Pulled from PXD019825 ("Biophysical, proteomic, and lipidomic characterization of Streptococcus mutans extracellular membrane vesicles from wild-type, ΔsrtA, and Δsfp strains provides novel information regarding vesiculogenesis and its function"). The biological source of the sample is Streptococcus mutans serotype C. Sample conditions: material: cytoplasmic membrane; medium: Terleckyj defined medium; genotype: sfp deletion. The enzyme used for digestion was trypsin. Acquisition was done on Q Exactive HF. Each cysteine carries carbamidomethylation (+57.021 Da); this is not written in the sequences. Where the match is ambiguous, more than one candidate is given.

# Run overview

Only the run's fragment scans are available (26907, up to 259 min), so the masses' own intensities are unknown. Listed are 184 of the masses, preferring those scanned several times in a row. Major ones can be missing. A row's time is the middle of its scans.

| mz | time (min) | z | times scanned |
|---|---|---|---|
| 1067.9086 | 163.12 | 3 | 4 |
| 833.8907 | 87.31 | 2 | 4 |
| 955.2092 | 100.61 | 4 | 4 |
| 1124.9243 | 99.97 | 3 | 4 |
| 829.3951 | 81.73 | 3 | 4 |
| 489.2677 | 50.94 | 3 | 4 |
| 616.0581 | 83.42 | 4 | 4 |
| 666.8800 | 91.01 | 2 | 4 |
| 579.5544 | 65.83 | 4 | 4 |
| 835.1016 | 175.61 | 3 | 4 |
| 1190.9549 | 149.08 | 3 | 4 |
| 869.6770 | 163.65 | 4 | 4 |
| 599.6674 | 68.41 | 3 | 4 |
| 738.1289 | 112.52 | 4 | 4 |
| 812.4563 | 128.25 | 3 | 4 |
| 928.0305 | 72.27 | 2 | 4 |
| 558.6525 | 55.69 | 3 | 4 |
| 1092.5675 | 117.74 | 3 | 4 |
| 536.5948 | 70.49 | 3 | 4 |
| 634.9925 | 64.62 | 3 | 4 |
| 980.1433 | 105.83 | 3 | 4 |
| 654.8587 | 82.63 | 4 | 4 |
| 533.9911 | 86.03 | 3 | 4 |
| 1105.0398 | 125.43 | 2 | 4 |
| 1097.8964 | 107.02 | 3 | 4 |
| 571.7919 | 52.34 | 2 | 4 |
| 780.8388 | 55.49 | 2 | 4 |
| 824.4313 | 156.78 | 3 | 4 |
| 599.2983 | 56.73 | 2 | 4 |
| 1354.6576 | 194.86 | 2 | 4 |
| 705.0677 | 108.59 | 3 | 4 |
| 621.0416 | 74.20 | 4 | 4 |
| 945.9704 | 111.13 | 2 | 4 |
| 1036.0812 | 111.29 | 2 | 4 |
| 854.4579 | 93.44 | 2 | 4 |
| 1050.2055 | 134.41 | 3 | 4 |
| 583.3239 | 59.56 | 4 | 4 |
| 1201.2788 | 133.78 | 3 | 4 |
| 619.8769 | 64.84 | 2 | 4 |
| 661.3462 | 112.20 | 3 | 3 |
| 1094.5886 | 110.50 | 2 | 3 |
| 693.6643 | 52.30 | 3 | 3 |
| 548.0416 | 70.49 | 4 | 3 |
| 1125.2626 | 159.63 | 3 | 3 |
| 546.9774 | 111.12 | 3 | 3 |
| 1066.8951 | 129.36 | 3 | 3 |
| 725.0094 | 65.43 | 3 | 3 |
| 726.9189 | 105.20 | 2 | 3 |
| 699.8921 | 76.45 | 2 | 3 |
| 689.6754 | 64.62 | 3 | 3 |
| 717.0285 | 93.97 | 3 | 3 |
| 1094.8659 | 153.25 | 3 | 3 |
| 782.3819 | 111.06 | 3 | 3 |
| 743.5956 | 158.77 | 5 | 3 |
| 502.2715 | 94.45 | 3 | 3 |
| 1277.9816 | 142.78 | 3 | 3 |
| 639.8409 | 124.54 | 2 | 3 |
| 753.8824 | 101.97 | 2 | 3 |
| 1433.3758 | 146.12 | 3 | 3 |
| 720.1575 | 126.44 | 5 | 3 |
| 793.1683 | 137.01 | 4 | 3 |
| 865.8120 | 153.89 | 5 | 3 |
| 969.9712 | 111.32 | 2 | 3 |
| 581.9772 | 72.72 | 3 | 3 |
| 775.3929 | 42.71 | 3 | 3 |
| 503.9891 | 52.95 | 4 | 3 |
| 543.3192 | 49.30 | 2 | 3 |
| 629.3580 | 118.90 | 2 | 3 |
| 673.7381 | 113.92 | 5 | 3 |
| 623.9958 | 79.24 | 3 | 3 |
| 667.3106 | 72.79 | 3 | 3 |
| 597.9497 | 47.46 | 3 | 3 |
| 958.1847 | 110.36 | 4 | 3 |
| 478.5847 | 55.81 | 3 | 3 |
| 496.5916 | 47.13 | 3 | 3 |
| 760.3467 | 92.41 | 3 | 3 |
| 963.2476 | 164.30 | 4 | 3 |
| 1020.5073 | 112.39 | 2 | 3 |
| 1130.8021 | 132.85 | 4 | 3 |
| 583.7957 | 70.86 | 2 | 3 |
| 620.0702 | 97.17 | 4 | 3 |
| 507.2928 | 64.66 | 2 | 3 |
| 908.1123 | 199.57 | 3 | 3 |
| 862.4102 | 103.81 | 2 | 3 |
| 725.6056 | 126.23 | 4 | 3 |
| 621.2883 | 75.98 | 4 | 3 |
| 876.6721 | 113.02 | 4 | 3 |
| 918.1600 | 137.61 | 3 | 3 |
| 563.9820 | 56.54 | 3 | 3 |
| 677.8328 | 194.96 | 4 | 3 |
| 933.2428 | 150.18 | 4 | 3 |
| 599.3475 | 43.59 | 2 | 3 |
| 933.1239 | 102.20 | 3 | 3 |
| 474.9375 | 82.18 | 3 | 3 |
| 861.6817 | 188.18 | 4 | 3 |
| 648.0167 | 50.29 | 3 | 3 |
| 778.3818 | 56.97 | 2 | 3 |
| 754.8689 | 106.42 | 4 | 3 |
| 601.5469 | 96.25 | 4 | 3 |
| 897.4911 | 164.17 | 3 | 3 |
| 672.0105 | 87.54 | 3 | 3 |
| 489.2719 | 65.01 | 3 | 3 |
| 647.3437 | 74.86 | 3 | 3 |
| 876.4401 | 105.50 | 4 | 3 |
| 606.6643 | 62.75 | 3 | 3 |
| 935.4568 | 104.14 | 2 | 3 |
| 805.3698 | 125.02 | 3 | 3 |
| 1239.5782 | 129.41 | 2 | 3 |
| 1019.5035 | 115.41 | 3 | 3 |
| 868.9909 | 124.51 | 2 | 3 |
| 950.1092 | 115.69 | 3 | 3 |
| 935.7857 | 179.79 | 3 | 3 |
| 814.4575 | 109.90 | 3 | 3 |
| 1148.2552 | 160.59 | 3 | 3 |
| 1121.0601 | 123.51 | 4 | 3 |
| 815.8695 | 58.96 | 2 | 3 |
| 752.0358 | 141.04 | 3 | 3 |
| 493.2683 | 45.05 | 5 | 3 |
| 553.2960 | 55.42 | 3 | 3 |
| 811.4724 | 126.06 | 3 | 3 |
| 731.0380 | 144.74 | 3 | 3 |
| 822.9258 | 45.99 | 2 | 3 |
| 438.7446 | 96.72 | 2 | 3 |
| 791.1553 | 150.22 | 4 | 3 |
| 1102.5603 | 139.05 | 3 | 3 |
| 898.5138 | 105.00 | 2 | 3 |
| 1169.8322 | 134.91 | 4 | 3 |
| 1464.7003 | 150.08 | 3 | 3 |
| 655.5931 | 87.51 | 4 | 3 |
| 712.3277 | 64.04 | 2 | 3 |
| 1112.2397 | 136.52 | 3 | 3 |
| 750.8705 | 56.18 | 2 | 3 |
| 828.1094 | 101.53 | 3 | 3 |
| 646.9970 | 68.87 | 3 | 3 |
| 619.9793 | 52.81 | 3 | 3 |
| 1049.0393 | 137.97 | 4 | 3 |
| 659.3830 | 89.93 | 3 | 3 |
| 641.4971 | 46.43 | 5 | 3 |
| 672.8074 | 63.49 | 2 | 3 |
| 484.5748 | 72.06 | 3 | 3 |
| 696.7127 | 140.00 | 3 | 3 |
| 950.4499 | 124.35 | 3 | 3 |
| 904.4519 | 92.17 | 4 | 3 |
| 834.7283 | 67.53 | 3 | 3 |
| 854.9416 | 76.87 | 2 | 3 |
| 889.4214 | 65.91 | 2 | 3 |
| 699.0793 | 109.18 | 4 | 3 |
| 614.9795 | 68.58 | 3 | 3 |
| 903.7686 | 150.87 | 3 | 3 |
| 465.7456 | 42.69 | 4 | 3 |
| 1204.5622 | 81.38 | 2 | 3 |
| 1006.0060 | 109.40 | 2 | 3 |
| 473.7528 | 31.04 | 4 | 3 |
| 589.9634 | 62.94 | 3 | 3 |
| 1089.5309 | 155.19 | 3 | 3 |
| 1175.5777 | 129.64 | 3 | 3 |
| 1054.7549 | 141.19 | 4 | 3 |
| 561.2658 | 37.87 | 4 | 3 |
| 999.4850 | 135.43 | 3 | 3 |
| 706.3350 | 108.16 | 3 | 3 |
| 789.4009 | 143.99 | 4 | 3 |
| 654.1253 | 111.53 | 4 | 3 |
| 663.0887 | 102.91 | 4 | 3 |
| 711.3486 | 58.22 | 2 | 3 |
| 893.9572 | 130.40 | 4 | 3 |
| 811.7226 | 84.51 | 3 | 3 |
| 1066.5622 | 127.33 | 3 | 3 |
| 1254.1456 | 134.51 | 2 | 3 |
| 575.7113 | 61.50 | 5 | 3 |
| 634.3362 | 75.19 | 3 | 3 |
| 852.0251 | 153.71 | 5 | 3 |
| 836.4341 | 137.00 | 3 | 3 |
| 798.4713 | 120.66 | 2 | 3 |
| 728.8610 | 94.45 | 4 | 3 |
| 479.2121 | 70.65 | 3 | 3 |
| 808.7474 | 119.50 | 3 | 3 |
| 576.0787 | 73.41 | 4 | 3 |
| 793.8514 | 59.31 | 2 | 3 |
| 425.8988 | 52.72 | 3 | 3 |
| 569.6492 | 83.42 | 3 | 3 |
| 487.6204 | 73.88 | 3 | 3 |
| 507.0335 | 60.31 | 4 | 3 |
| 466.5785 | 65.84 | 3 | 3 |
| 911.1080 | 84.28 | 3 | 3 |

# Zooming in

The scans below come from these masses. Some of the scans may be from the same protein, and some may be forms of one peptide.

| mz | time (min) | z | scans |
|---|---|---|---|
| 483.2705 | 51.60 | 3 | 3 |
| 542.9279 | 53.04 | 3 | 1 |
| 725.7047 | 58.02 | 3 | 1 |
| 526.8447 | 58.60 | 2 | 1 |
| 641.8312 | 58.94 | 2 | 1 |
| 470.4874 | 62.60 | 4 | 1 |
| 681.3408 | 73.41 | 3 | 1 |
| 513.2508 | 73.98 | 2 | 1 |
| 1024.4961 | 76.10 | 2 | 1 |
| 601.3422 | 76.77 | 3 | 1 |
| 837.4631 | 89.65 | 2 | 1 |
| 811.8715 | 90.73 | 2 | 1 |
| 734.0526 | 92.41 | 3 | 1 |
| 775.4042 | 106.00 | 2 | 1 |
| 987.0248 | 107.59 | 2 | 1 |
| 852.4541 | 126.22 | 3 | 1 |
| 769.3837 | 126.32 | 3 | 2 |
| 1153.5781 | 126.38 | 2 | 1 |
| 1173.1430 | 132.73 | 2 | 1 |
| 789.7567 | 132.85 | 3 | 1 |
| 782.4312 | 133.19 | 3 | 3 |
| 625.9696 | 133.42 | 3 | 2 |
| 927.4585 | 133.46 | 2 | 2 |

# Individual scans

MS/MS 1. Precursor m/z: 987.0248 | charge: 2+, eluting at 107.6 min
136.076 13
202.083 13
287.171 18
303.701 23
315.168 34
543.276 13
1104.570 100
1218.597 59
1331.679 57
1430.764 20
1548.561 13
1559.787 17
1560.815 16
Best hit: SGGLVEVLNPSQVFLEER 0.90
Peak annotations:
202.083,b3
287.171,a4
315.168,b4
543.276,b6
1104.570,y9
1218.597,y10
1331.679,y11
1430.764,y12
1559.787,y13

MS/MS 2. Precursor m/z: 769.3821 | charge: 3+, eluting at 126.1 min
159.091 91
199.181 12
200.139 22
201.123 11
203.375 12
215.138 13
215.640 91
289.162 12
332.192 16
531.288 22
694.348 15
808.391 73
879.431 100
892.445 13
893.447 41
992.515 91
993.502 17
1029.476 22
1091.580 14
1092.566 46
Best hit: NLTTQQVEDWVIANYLENR 0.90
Peak annotations:
159.091,immonium W
200.139,a2
215.138,internal-LT
289.162,y2
531.288,y4
694.348,y5
808.391,y6
879.431,y7
992.515,y8
1029.476,b9
1091.580,y9

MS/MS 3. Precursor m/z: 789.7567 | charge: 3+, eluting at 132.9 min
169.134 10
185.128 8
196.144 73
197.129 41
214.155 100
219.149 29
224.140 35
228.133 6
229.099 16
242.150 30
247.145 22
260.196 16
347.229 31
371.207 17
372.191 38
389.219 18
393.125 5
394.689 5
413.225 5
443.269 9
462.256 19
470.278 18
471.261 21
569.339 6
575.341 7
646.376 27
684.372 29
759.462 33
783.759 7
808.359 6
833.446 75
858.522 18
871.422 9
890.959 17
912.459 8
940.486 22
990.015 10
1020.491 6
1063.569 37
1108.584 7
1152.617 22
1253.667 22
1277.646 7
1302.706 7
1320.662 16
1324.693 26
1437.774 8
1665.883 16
Best hit: no confident match

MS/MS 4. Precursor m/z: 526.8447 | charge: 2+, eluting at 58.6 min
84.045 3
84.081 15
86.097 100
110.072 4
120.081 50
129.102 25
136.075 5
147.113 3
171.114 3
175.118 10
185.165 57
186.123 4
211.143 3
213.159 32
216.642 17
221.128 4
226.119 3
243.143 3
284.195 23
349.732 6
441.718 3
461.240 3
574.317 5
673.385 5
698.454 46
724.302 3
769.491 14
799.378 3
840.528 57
Best hit: VIAAPLIVTR 0.90
Peak annotations:
86.097,immonium L/I
175.118,y1
185.165,a2
211.143,internal-PL
213.159,b2
284.195,b3
349.732,y6++
698.454,y6
769.491,y7
840.528,y8

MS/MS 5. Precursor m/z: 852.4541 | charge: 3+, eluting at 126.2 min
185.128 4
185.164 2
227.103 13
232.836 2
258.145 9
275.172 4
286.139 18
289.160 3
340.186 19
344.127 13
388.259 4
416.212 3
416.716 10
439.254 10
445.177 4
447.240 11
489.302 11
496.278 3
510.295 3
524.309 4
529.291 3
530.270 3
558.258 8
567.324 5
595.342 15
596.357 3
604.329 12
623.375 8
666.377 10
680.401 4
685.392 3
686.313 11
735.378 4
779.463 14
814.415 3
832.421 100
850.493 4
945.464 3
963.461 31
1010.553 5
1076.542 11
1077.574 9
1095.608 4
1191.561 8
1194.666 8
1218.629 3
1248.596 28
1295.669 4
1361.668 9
Best hit: IAPELVGVASTGVIGDLMPMDTLQK 0.99
Peak annotations:
185.128,b2
227.103,internal-PE
258.145,y2-NH3
275.172,y2
286.139,internal-IGD
340.186,internal-PEL
344.127,internal-PMD
388.259,y3
416.716,y7++
439.254,internal-PELV
445.177,internal-PMDT
489.302,y4
496.278,internal-PELVG
524.309,b5
530.270,y9-NH3++
558.258,internal-PMDTL
595.342,internal-PELVGV
604.329,y5
623.375,b6
680.401,b7
686.313,internal-PMDTLQ
735.378,y6
779.463,b8
814.415,y7-H2O
832.421,y7
850.493,b9
945.464,y8-H2O
963.461,y8
1076.542,y9
1077.574,b12-H2O
1095.608,b12
1191.561,y10
1194.666,b13
1248.596,y11
1361.668,y12

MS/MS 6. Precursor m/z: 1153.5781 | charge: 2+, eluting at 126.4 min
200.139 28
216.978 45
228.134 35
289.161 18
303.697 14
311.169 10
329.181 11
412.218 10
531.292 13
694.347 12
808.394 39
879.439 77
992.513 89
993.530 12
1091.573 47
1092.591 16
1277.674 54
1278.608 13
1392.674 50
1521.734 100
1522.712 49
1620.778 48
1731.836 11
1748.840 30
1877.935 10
The same neutral mass as scan 2, at another charge and at about the same time. The peaks in common include scan 2's y2, y4, y5, y6, y7, y8 and y9.
Best hit: NLTTQQVEDWVIANYLENR 0.99
Peak annotations:
200.139,a2
228.134,b2
289.161,y2
311.169,b3-H2O
329.181,b3
412.218,b4-H2O
531.292,y4
694.347,y5
808.394,y6
879.439,y7
992.513,y8
1091.573,y9
1277.674,y10
1392.674,y11
1521.734,y12
1620.778,y13
1731.836,y14-NH3
1748.840,y14

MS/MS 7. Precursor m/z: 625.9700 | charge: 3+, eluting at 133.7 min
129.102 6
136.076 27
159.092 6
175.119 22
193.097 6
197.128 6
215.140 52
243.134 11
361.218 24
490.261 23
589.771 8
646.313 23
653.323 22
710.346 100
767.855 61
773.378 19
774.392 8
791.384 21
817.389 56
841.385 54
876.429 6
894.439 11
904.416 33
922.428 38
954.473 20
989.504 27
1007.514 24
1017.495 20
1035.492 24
Best hit: none found

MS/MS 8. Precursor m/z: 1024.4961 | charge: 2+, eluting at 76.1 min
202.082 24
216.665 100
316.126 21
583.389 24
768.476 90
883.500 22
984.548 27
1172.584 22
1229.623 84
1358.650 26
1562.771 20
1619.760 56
Best hit: SNNLGGFEGGMTN[Deamidated]GQPIVVR 0.99
Peak annotations:
202.082,b2
316.126,b3
583.389,y5
768.476,y7
883.500,y8
984.548,y9
1229.623,y12
1358.650,y13
1562.771,y15
1619.760,y16

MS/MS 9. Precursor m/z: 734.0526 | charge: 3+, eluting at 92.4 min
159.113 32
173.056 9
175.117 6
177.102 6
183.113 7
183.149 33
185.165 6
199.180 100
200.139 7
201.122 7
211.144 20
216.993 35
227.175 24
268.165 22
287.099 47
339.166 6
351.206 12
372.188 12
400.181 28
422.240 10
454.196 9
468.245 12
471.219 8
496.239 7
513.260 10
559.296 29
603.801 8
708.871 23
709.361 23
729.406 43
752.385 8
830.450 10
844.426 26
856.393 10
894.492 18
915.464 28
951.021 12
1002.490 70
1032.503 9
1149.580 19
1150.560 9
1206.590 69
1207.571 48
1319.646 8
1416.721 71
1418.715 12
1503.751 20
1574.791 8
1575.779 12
Best hit: IIDGNIASPLGFSADGLHAGFK 0.99
Peak annotations:
173.056,internal-DG
183.149,internal-PL-CO
199.180,a2
211.144,internal-PL
227.175,b2
268.165,internal-PLG
287.099,internal-DGN
351.206,y3
400.181,internal-IDGN
422.240,y4
496.239,b5-NH3
513.260,b5
559.296,y5
603.801,y12++
708.871,y14++
729.406,y7
752.385,y15++
844.426,y8
915.464,y9
1002.490,y10
1149.580,y11
1206.590,y12
1416.721,y14
1503.751,y15
1574.791,y16

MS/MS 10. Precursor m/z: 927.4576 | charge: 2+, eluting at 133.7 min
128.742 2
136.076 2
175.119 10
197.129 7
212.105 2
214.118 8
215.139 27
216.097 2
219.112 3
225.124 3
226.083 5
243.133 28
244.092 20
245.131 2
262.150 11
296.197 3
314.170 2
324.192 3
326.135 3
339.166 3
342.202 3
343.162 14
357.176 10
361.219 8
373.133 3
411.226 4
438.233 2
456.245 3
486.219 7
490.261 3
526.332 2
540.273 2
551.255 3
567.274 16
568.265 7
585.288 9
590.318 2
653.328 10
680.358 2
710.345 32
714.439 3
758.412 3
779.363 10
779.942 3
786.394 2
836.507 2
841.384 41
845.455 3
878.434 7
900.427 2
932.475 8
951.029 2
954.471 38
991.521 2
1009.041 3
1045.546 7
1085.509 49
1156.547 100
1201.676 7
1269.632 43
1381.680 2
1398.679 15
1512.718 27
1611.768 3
Best hit: ELVNEIAMLMGYEVSR 0.99
Peak annotations:
136.076,immonium Y
175.119,y1
214.118,internal-VN
215.139,a2
216.097,internal-NE-CO
225.124,b2-H2O
226.083,internal-NE-H2O
243.133,b2
244.092,internal-NE
245.131,internal-ML
262.150,y2
314.170,internal-EIA
324.192,b3-H2O
339.166,internal-NEI-H2O
342.202,b3
343.162,internal-VNE
357.176,internal-NEI
361.219,y3
438.233,b4-H2O
456.245,b4
490.261,y4
567.274,b5-H2O
568.265,b5-NH3
585.288,b5
653.328,y5
680.358,b6-H2O
710.345,y6
841.384,y7
954.471,y8
1085.509,y9
1156.547,y10
1269.632,y11
1398.679,y12
1512.718,y13

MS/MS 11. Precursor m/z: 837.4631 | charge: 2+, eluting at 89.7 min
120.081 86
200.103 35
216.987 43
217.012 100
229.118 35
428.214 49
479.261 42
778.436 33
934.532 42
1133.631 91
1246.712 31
Best hit: LDAQIAQGVVSINAFK 0.90
Peak annotations:
120.081,immonium F
200.103,internal-AQ
229.118,b2
428.214,b4
479.261,y4
934.532,y9
1133.631,y11
1246.712,y12

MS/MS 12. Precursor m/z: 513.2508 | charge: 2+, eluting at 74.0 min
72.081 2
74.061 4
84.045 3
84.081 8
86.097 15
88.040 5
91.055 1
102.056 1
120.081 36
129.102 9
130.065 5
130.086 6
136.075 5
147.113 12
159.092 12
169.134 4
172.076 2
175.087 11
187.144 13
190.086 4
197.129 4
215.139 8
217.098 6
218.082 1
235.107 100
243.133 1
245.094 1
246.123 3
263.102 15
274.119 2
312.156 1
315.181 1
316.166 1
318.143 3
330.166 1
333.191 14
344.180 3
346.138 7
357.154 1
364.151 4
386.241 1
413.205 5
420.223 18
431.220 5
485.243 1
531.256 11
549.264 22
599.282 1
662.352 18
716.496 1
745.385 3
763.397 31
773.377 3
Best hit: DFTIESWK 0.99
Peak annotations:
74.061,immonium T
84.045,immonium E-H2O
84.081,immonium K-NH3
86.097,immonium L/I
88.040,a1
102.056,immonium E
120.081,immonium F
129.102,y1-H2O
130.086,y1-NH3
147.113,y1
159.092,immonium W
187.144,internal-TI-CO
197.129,internal-TI-H2O
215.139,internal-TI
235.107,a2
243.133,internal-IE
245.094,b2-H2O
246.123,internal-SW-CO
263.102,b2
274.119,internal-SW
312.156,internal-IES-H2O
315.181,y2-H2O
316.166,y2-NH3
330.166,internal-IES
333.191,y2
344.180,internal-TIE
346.138,b3-H2O
364.151,b3
420.223,y3
531.256,y4-H2O
549.264,y4
662.352,y5
745.385,y6-H2O
763.397,y6

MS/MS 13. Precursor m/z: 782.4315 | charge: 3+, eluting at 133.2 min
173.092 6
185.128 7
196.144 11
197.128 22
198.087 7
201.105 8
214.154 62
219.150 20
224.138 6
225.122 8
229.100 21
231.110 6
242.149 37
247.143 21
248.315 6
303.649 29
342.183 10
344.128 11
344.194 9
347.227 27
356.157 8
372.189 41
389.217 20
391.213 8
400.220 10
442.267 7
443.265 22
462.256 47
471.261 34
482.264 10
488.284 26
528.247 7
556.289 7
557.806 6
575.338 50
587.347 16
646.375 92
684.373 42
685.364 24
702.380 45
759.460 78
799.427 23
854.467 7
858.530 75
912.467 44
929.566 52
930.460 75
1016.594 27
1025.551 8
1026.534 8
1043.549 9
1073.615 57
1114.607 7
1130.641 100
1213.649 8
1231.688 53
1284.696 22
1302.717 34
Best hit: QIFVVDPMLATGGSAVLAIDSLK 0.99
Peak annotations:
173.092,internal-AT
185.128,internal-LA
201.105,internal-PM-CO
214.154,a2
219.150,internal-FV-CO
224.138,b2-H2O
225.122,b2-NH3
229.100,internal-PM
242.149,b2
247.143,internal-FV
342.183,internal-PML
344.128,internal-DPM
347.227,y3
372.189,b3-NH3
389.217,b3
462.256,y4
471.261,b4-NH3
488.284,b4
575.338,y5
587.347,b5
646.375,y6
684.373,b6-H2O
685.364,b6-NH3
702.380,b6
759.460,y7
799.427,b7
858.530,y8
912.467,b8-H2O
929.566,y9
930.460,b8
1016.594,y10
1025.551,b9-H2O
1026.534,b9-NH3
1043.549,b9
1073.615,y11
1114.607,b10
1130.641,y12
1231.688,y13
1284.696,y14-H2O
1302.717,y14

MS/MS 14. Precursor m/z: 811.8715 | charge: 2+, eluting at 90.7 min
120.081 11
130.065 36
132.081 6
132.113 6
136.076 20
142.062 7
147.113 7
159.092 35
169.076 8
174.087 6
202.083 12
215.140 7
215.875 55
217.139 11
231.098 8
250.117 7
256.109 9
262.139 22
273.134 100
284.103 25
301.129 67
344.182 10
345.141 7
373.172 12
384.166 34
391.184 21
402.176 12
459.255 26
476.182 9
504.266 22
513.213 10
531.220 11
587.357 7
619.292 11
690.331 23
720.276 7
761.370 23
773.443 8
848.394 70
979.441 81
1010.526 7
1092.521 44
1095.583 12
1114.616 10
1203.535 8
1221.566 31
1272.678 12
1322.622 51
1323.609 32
Best hit: NWTEIMSAADIEDK 0.99
Peak annotations:
147.113,y1
159.092,immonium W
231.098,internal-TE
262.139,y2
273.134,a2
284.103,b2-NH3
301.129,b2
344.182,internal-TEI
345.141,internal-SAAD
373.172,y3-H2O
384.166,b3-H2O
391.184,y3
402.176,b3
504.266,y4
513.213,b4-H2O
531.220,b4
619.292,y5
690.331,y6
761.370,y7
848.394,y8
979.441,y9
1092.521,y10
1221.566,y11
1322.622,y12

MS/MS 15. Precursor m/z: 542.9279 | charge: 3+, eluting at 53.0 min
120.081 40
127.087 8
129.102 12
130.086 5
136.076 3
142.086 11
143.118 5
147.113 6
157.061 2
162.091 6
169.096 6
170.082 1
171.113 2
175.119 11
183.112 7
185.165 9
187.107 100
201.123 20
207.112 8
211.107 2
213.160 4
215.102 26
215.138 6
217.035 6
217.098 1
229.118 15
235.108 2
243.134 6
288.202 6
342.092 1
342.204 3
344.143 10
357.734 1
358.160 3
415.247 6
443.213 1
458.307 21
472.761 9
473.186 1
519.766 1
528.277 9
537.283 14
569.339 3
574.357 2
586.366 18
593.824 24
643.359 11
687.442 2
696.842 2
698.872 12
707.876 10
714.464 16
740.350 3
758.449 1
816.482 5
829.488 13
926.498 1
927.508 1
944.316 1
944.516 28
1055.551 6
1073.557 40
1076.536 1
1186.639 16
Best hit: FSSDNMEELKEAVK 0.90
Peak annotations:
120.081,immonium F
129.102,y1-H2O
130.086,y1-NH3
147.113,y1
207.112,a2
217.098,b2-H2O
235.108,b2
574.357,y5
687.442,y6
696.842,y12++
740.350,y13++
816.482,y7
927.508,y8-H2O
Probable co-eluting peptide: DVEVIEDDKQGIIR, charge 3, m/z 543.62; its peaks: y1 175.119, b2 215.102, y2 288.202, b3 344.143, b4 443.213, y4 458.307, y5 586.366, y6 714.464, y7 829.488, y8 944.516, y9 1073.557, y10 1186.639

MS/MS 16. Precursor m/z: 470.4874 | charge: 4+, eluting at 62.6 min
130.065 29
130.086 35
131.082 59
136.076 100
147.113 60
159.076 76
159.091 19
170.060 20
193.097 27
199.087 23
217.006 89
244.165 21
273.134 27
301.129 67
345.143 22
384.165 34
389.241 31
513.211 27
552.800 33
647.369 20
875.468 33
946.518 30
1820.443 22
Against scan 14, this peptide measures about 256.19 Da heavier. Shared peaks include that scan's b2 and y1. Shifted by that mass: scan 14's y3 to 647.369 (y5 here), y5 to 875.468 (y7 here), y6 to 946.518 (y8 here).
Best hit: NWTEIMSAADIEDKKK 0.90
Peak annotations:
130.086,y1-NH3
131.082,internal-SA-CO
147.113,y1
159.076,internal-SA
159.091,immonium W
273.134,a2
301.129,b2
384.165,b3-H2O
513.211,b4-H2O
552.800,y10++
647.369,y5
875.468,y7
946.518,y8

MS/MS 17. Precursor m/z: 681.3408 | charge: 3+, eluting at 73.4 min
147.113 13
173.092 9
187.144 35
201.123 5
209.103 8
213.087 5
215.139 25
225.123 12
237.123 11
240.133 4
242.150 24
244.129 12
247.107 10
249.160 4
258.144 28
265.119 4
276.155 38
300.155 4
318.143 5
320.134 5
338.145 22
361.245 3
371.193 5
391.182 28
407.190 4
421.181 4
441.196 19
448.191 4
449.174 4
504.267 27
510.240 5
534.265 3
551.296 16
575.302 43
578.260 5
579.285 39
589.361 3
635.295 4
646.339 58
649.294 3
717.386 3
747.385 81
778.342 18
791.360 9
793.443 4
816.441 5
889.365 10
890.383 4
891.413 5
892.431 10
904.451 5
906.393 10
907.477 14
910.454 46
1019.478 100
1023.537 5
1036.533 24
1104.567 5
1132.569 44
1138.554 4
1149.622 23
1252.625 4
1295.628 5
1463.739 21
Best hit: LQEAHPDIDIYTAALDEK 0.99
Peak annotations:
147.113,y1
173.092,internal-TA
209.103,internal-AH
213.087,internal-PD
225.123,b2-NH3
237.123,internal-YT-CO
242.150,b2
244.129,internal-TAA
247.107,internal-YT-H2O
258.144,y2-H2O
265.119,internal-YT
276.155,y2
300.155,internal-ALD
320.134,internal-EAH-H2O
338.145,internal-EAH
371.193,b3
391.182,y3
407.190,internal-YTAA
421.181,internal-AHPD
441.196,internal-PDID
504.267,y4
510.240,b9++
551.296,a5
575.302,y5
579.285,b5
646.339,y6
747.385,y7
791.360,b7
892.431,y8-H2O
904.451,b8
910.454,y8
1019.478,b9
1023.537,y9
1104.567,a10
1132.569,b10
1138.554,y10
1295.628,b11
1463.739,y13

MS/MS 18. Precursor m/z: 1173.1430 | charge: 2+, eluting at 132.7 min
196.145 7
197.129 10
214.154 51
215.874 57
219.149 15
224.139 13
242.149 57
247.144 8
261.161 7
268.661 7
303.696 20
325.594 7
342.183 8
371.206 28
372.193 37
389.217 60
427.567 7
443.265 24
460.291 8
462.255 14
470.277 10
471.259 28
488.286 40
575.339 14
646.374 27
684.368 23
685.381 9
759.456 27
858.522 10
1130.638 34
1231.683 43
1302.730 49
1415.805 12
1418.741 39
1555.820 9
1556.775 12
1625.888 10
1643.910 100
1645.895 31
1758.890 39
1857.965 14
Same neutral mass as scan 13, at another charge and at about the same time. Recurring here: scan 13's y4, y5, y6, y7, y8, y12, y13 and y14.
Best hit: QIFVVDPMLATGGSAVLAIDSLK 0.99
Peak annotations:
214.154,a2
219.149,internal-FV-CO
224.139,b2-H2O
242.149,b2
247.144,internal-FV
261.161,internal-IF
342.183,internal-PML
371.206,b3-H2O
372.193,b3-NH3
389.217,b3
460.291,a4
462.255,y4
470.277,b4-H2O
471.259,b4-NH3
488.286,b4
575.339,y5
646.374,y6
684.368,b6-H2O
759.456,y7
858.522,y8
1130.638,y12
1231.683,y13
1302.730,y14
1415.805,y15
1625.888,y17-H2O
1643.910,y17

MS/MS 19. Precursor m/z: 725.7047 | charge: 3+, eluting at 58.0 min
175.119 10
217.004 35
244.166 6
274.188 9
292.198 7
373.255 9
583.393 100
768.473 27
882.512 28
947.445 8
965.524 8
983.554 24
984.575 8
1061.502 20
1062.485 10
Best hit: KSNNLGGFEGGMTNGQPIVVR 0.90
Peak annotations:
175.119,y1
274.188,y2
292.198,y5++
373.255,y3
583.393,y5
768.473,y7
882.512,y8
947.445,b9
983.554,y9
1061.502,b11

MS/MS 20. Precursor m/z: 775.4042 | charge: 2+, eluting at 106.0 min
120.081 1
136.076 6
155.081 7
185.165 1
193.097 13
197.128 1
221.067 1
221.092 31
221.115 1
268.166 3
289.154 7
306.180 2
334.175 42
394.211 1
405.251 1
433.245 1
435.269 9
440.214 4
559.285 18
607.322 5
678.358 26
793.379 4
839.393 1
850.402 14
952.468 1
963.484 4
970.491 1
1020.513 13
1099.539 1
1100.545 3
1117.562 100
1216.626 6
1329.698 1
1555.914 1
Best hit: GYIVPGLGDAGDRLF 0.99
Peak annotations:
120.081,immonium F
136.076,immonium Y
155.081,internal-PG
193.097,a2
197.128,internal-VP
221.092,b2
268.166,internal-PGL
306.180,a3
334.175,b3
405.251,a4
433.245,b4
435.269,y3
440.214,internal-PGLGD
559.285,y11++
607.322,y5
678.358,y6
793.379,y7
850.402,y8
963.484,y9
1020.513,y10
1099.539,y11-H2O
1100.545,y11-NH3
1117.562,y11
1216.626,y12
1329.698,y13

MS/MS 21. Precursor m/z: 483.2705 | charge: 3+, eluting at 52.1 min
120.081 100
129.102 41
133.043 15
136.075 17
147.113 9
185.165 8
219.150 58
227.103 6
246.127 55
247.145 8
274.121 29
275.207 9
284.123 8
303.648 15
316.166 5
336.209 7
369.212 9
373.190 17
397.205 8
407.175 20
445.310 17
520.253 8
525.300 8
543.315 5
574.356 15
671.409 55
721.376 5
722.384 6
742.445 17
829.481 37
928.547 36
Best hit: FVCLVSAPEGLKK 0.99
Peak annotations:
120.081,immonium F
129.102,y1-H2O
133.043,immonium C(cam)
147.113,y1
219.150,a2
227.103,internal-PE
246.127,internal-CL-CO
247.145,b2
274.121,internal-CL
275.207,y2
284.123,internal-PEG
336.209,y6++
373.190,internal-VCL
407.175,b3
445.310,y4
520.253,b4
525.300,internal-PEGLK
574.356,y5
671.409,y6
742.445,y7
829.481,y8
928.547,y9

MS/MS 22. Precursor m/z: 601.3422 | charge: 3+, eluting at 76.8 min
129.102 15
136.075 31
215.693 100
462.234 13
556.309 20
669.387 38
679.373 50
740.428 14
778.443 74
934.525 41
Best hit: KLDAQIAQGVVSINAFK 0.90
Peak annotations:
129.102,y1-H2O
462.234,y4-NH3
556.309,b5
669.387,b6
679.373,y6
740.428,b7
778.443,y7
934.525,y9

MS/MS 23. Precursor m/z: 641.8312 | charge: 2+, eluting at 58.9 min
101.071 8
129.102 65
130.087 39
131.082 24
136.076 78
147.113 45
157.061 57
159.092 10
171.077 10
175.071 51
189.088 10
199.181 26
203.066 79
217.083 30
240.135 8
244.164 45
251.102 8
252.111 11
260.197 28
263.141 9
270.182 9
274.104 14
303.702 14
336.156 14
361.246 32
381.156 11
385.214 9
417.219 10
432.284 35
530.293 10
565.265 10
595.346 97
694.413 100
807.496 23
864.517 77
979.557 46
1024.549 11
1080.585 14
Best hit: SDTDGLVYATIK 0.99
Peak annotations:
129.102,y1-H2O
130.087,y1-NH3
136.076,immonium Y
147.113,y1
175.071,a2
189.088,internal-DT-CO
203.066,b2
217.083,internal-DT
260.197,y2
263.141,internal-VY
270.182,internal-GLV
274.104,internal-TDG
336.156,internal-YAT
361.246,y3
432.284,y4
595.346,y5
694.413,y6
807.496,y7
864.517,y8
979.557,y9
1080.585,y10

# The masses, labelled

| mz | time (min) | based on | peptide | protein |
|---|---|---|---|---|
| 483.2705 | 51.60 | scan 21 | FVCLVSAPEGLKK | upp |
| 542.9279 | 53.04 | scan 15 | FSSDNMEELKEAVK | aroC |
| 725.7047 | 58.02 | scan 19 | KSNNLGGFEGGMTNGQPIVVR | aroC |
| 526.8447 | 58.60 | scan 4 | VIAAPLIVTR | argJ |
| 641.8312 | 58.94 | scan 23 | SDTDGLVYATIK | DUF4391 domain-containing protein (A0AAX1K4G0) |
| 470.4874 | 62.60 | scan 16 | NWTEIMSAADIEDKKK | aroC |
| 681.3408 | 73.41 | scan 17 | LQEAHPDIDIYTAALDEK | upp |
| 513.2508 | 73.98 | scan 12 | DFTIESWK | DUF4391 domain-containing protein (A0AAX1K4G0) |
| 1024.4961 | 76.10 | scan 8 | SNNLGGFEGGMTN[Deamidated]GQPIVVR | aroC |
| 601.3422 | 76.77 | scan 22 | KLDAQIAQGVVSINAFK | aroC |
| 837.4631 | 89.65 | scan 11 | LDAQIAQGVVSINAFK | aroC |
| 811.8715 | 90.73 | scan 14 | NWTEIMSAADIEDK | aroC |
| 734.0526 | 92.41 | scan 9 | IIDGNIASPLGFSADGLHAGFK | argJ |
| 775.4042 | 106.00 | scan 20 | GYIVPGLGDAGDRLF | upp |
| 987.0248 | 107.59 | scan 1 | SGGLVEVLNPSQVFLEER | radA |
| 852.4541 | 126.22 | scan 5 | IAPELVGVASTGVIGDLMPMDTLQK | argJ |
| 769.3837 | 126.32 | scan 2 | NLTTQQVEDWVIANYLENR | DUF4391 domain-containing protein (A0AAX1K4G0) |
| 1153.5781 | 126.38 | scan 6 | NLTTQQVEDWVIANYLENR | DUF4391 domain-containing protein (A0AAX1K4G0) |
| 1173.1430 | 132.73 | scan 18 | QIFVVDPMLATGGSAVLAIDSLK | upp |
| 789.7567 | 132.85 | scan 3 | unknown | - |
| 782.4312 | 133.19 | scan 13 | QIFVVDPMLATGGSAVLAIDSLK | upp |
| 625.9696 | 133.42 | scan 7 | unknown | - |
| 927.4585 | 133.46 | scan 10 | ELVNEIAMLMGYEVSR | upp |

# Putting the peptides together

- Scans 2, 6, 12 and 23: 3 peptides of DUF4391 domain-containing protein (IGS65_002690, A0AAX1K4G0). These scans cover residues 280-298 and 307-326 of its 378 residues.
- Scans 4, 5 and 9: 3 peptides of Arginine biosynthesis bifunctional protein ArgJ (argJ, Q8DV45). These scans cover residues 3-24, 50-59 and 103-127 of its 397 residues.
- Scans 8, 11, 14, 15, 16, 19 and 22: 7 peptides of Chorismate synthase (aroC, Q8DUW1). These scans cover residues 83-98, 238-254, 287-307 and 366-379 of its 388 residues.
- Scans 10, 13, 17, 18, 20 and 21: 5 peptides of Uracil phosphoribosyltransferase (upp, Q8DST6). These scans cover residues 31-46, 126-148, 157-187 and 192-206 of its 209 residues.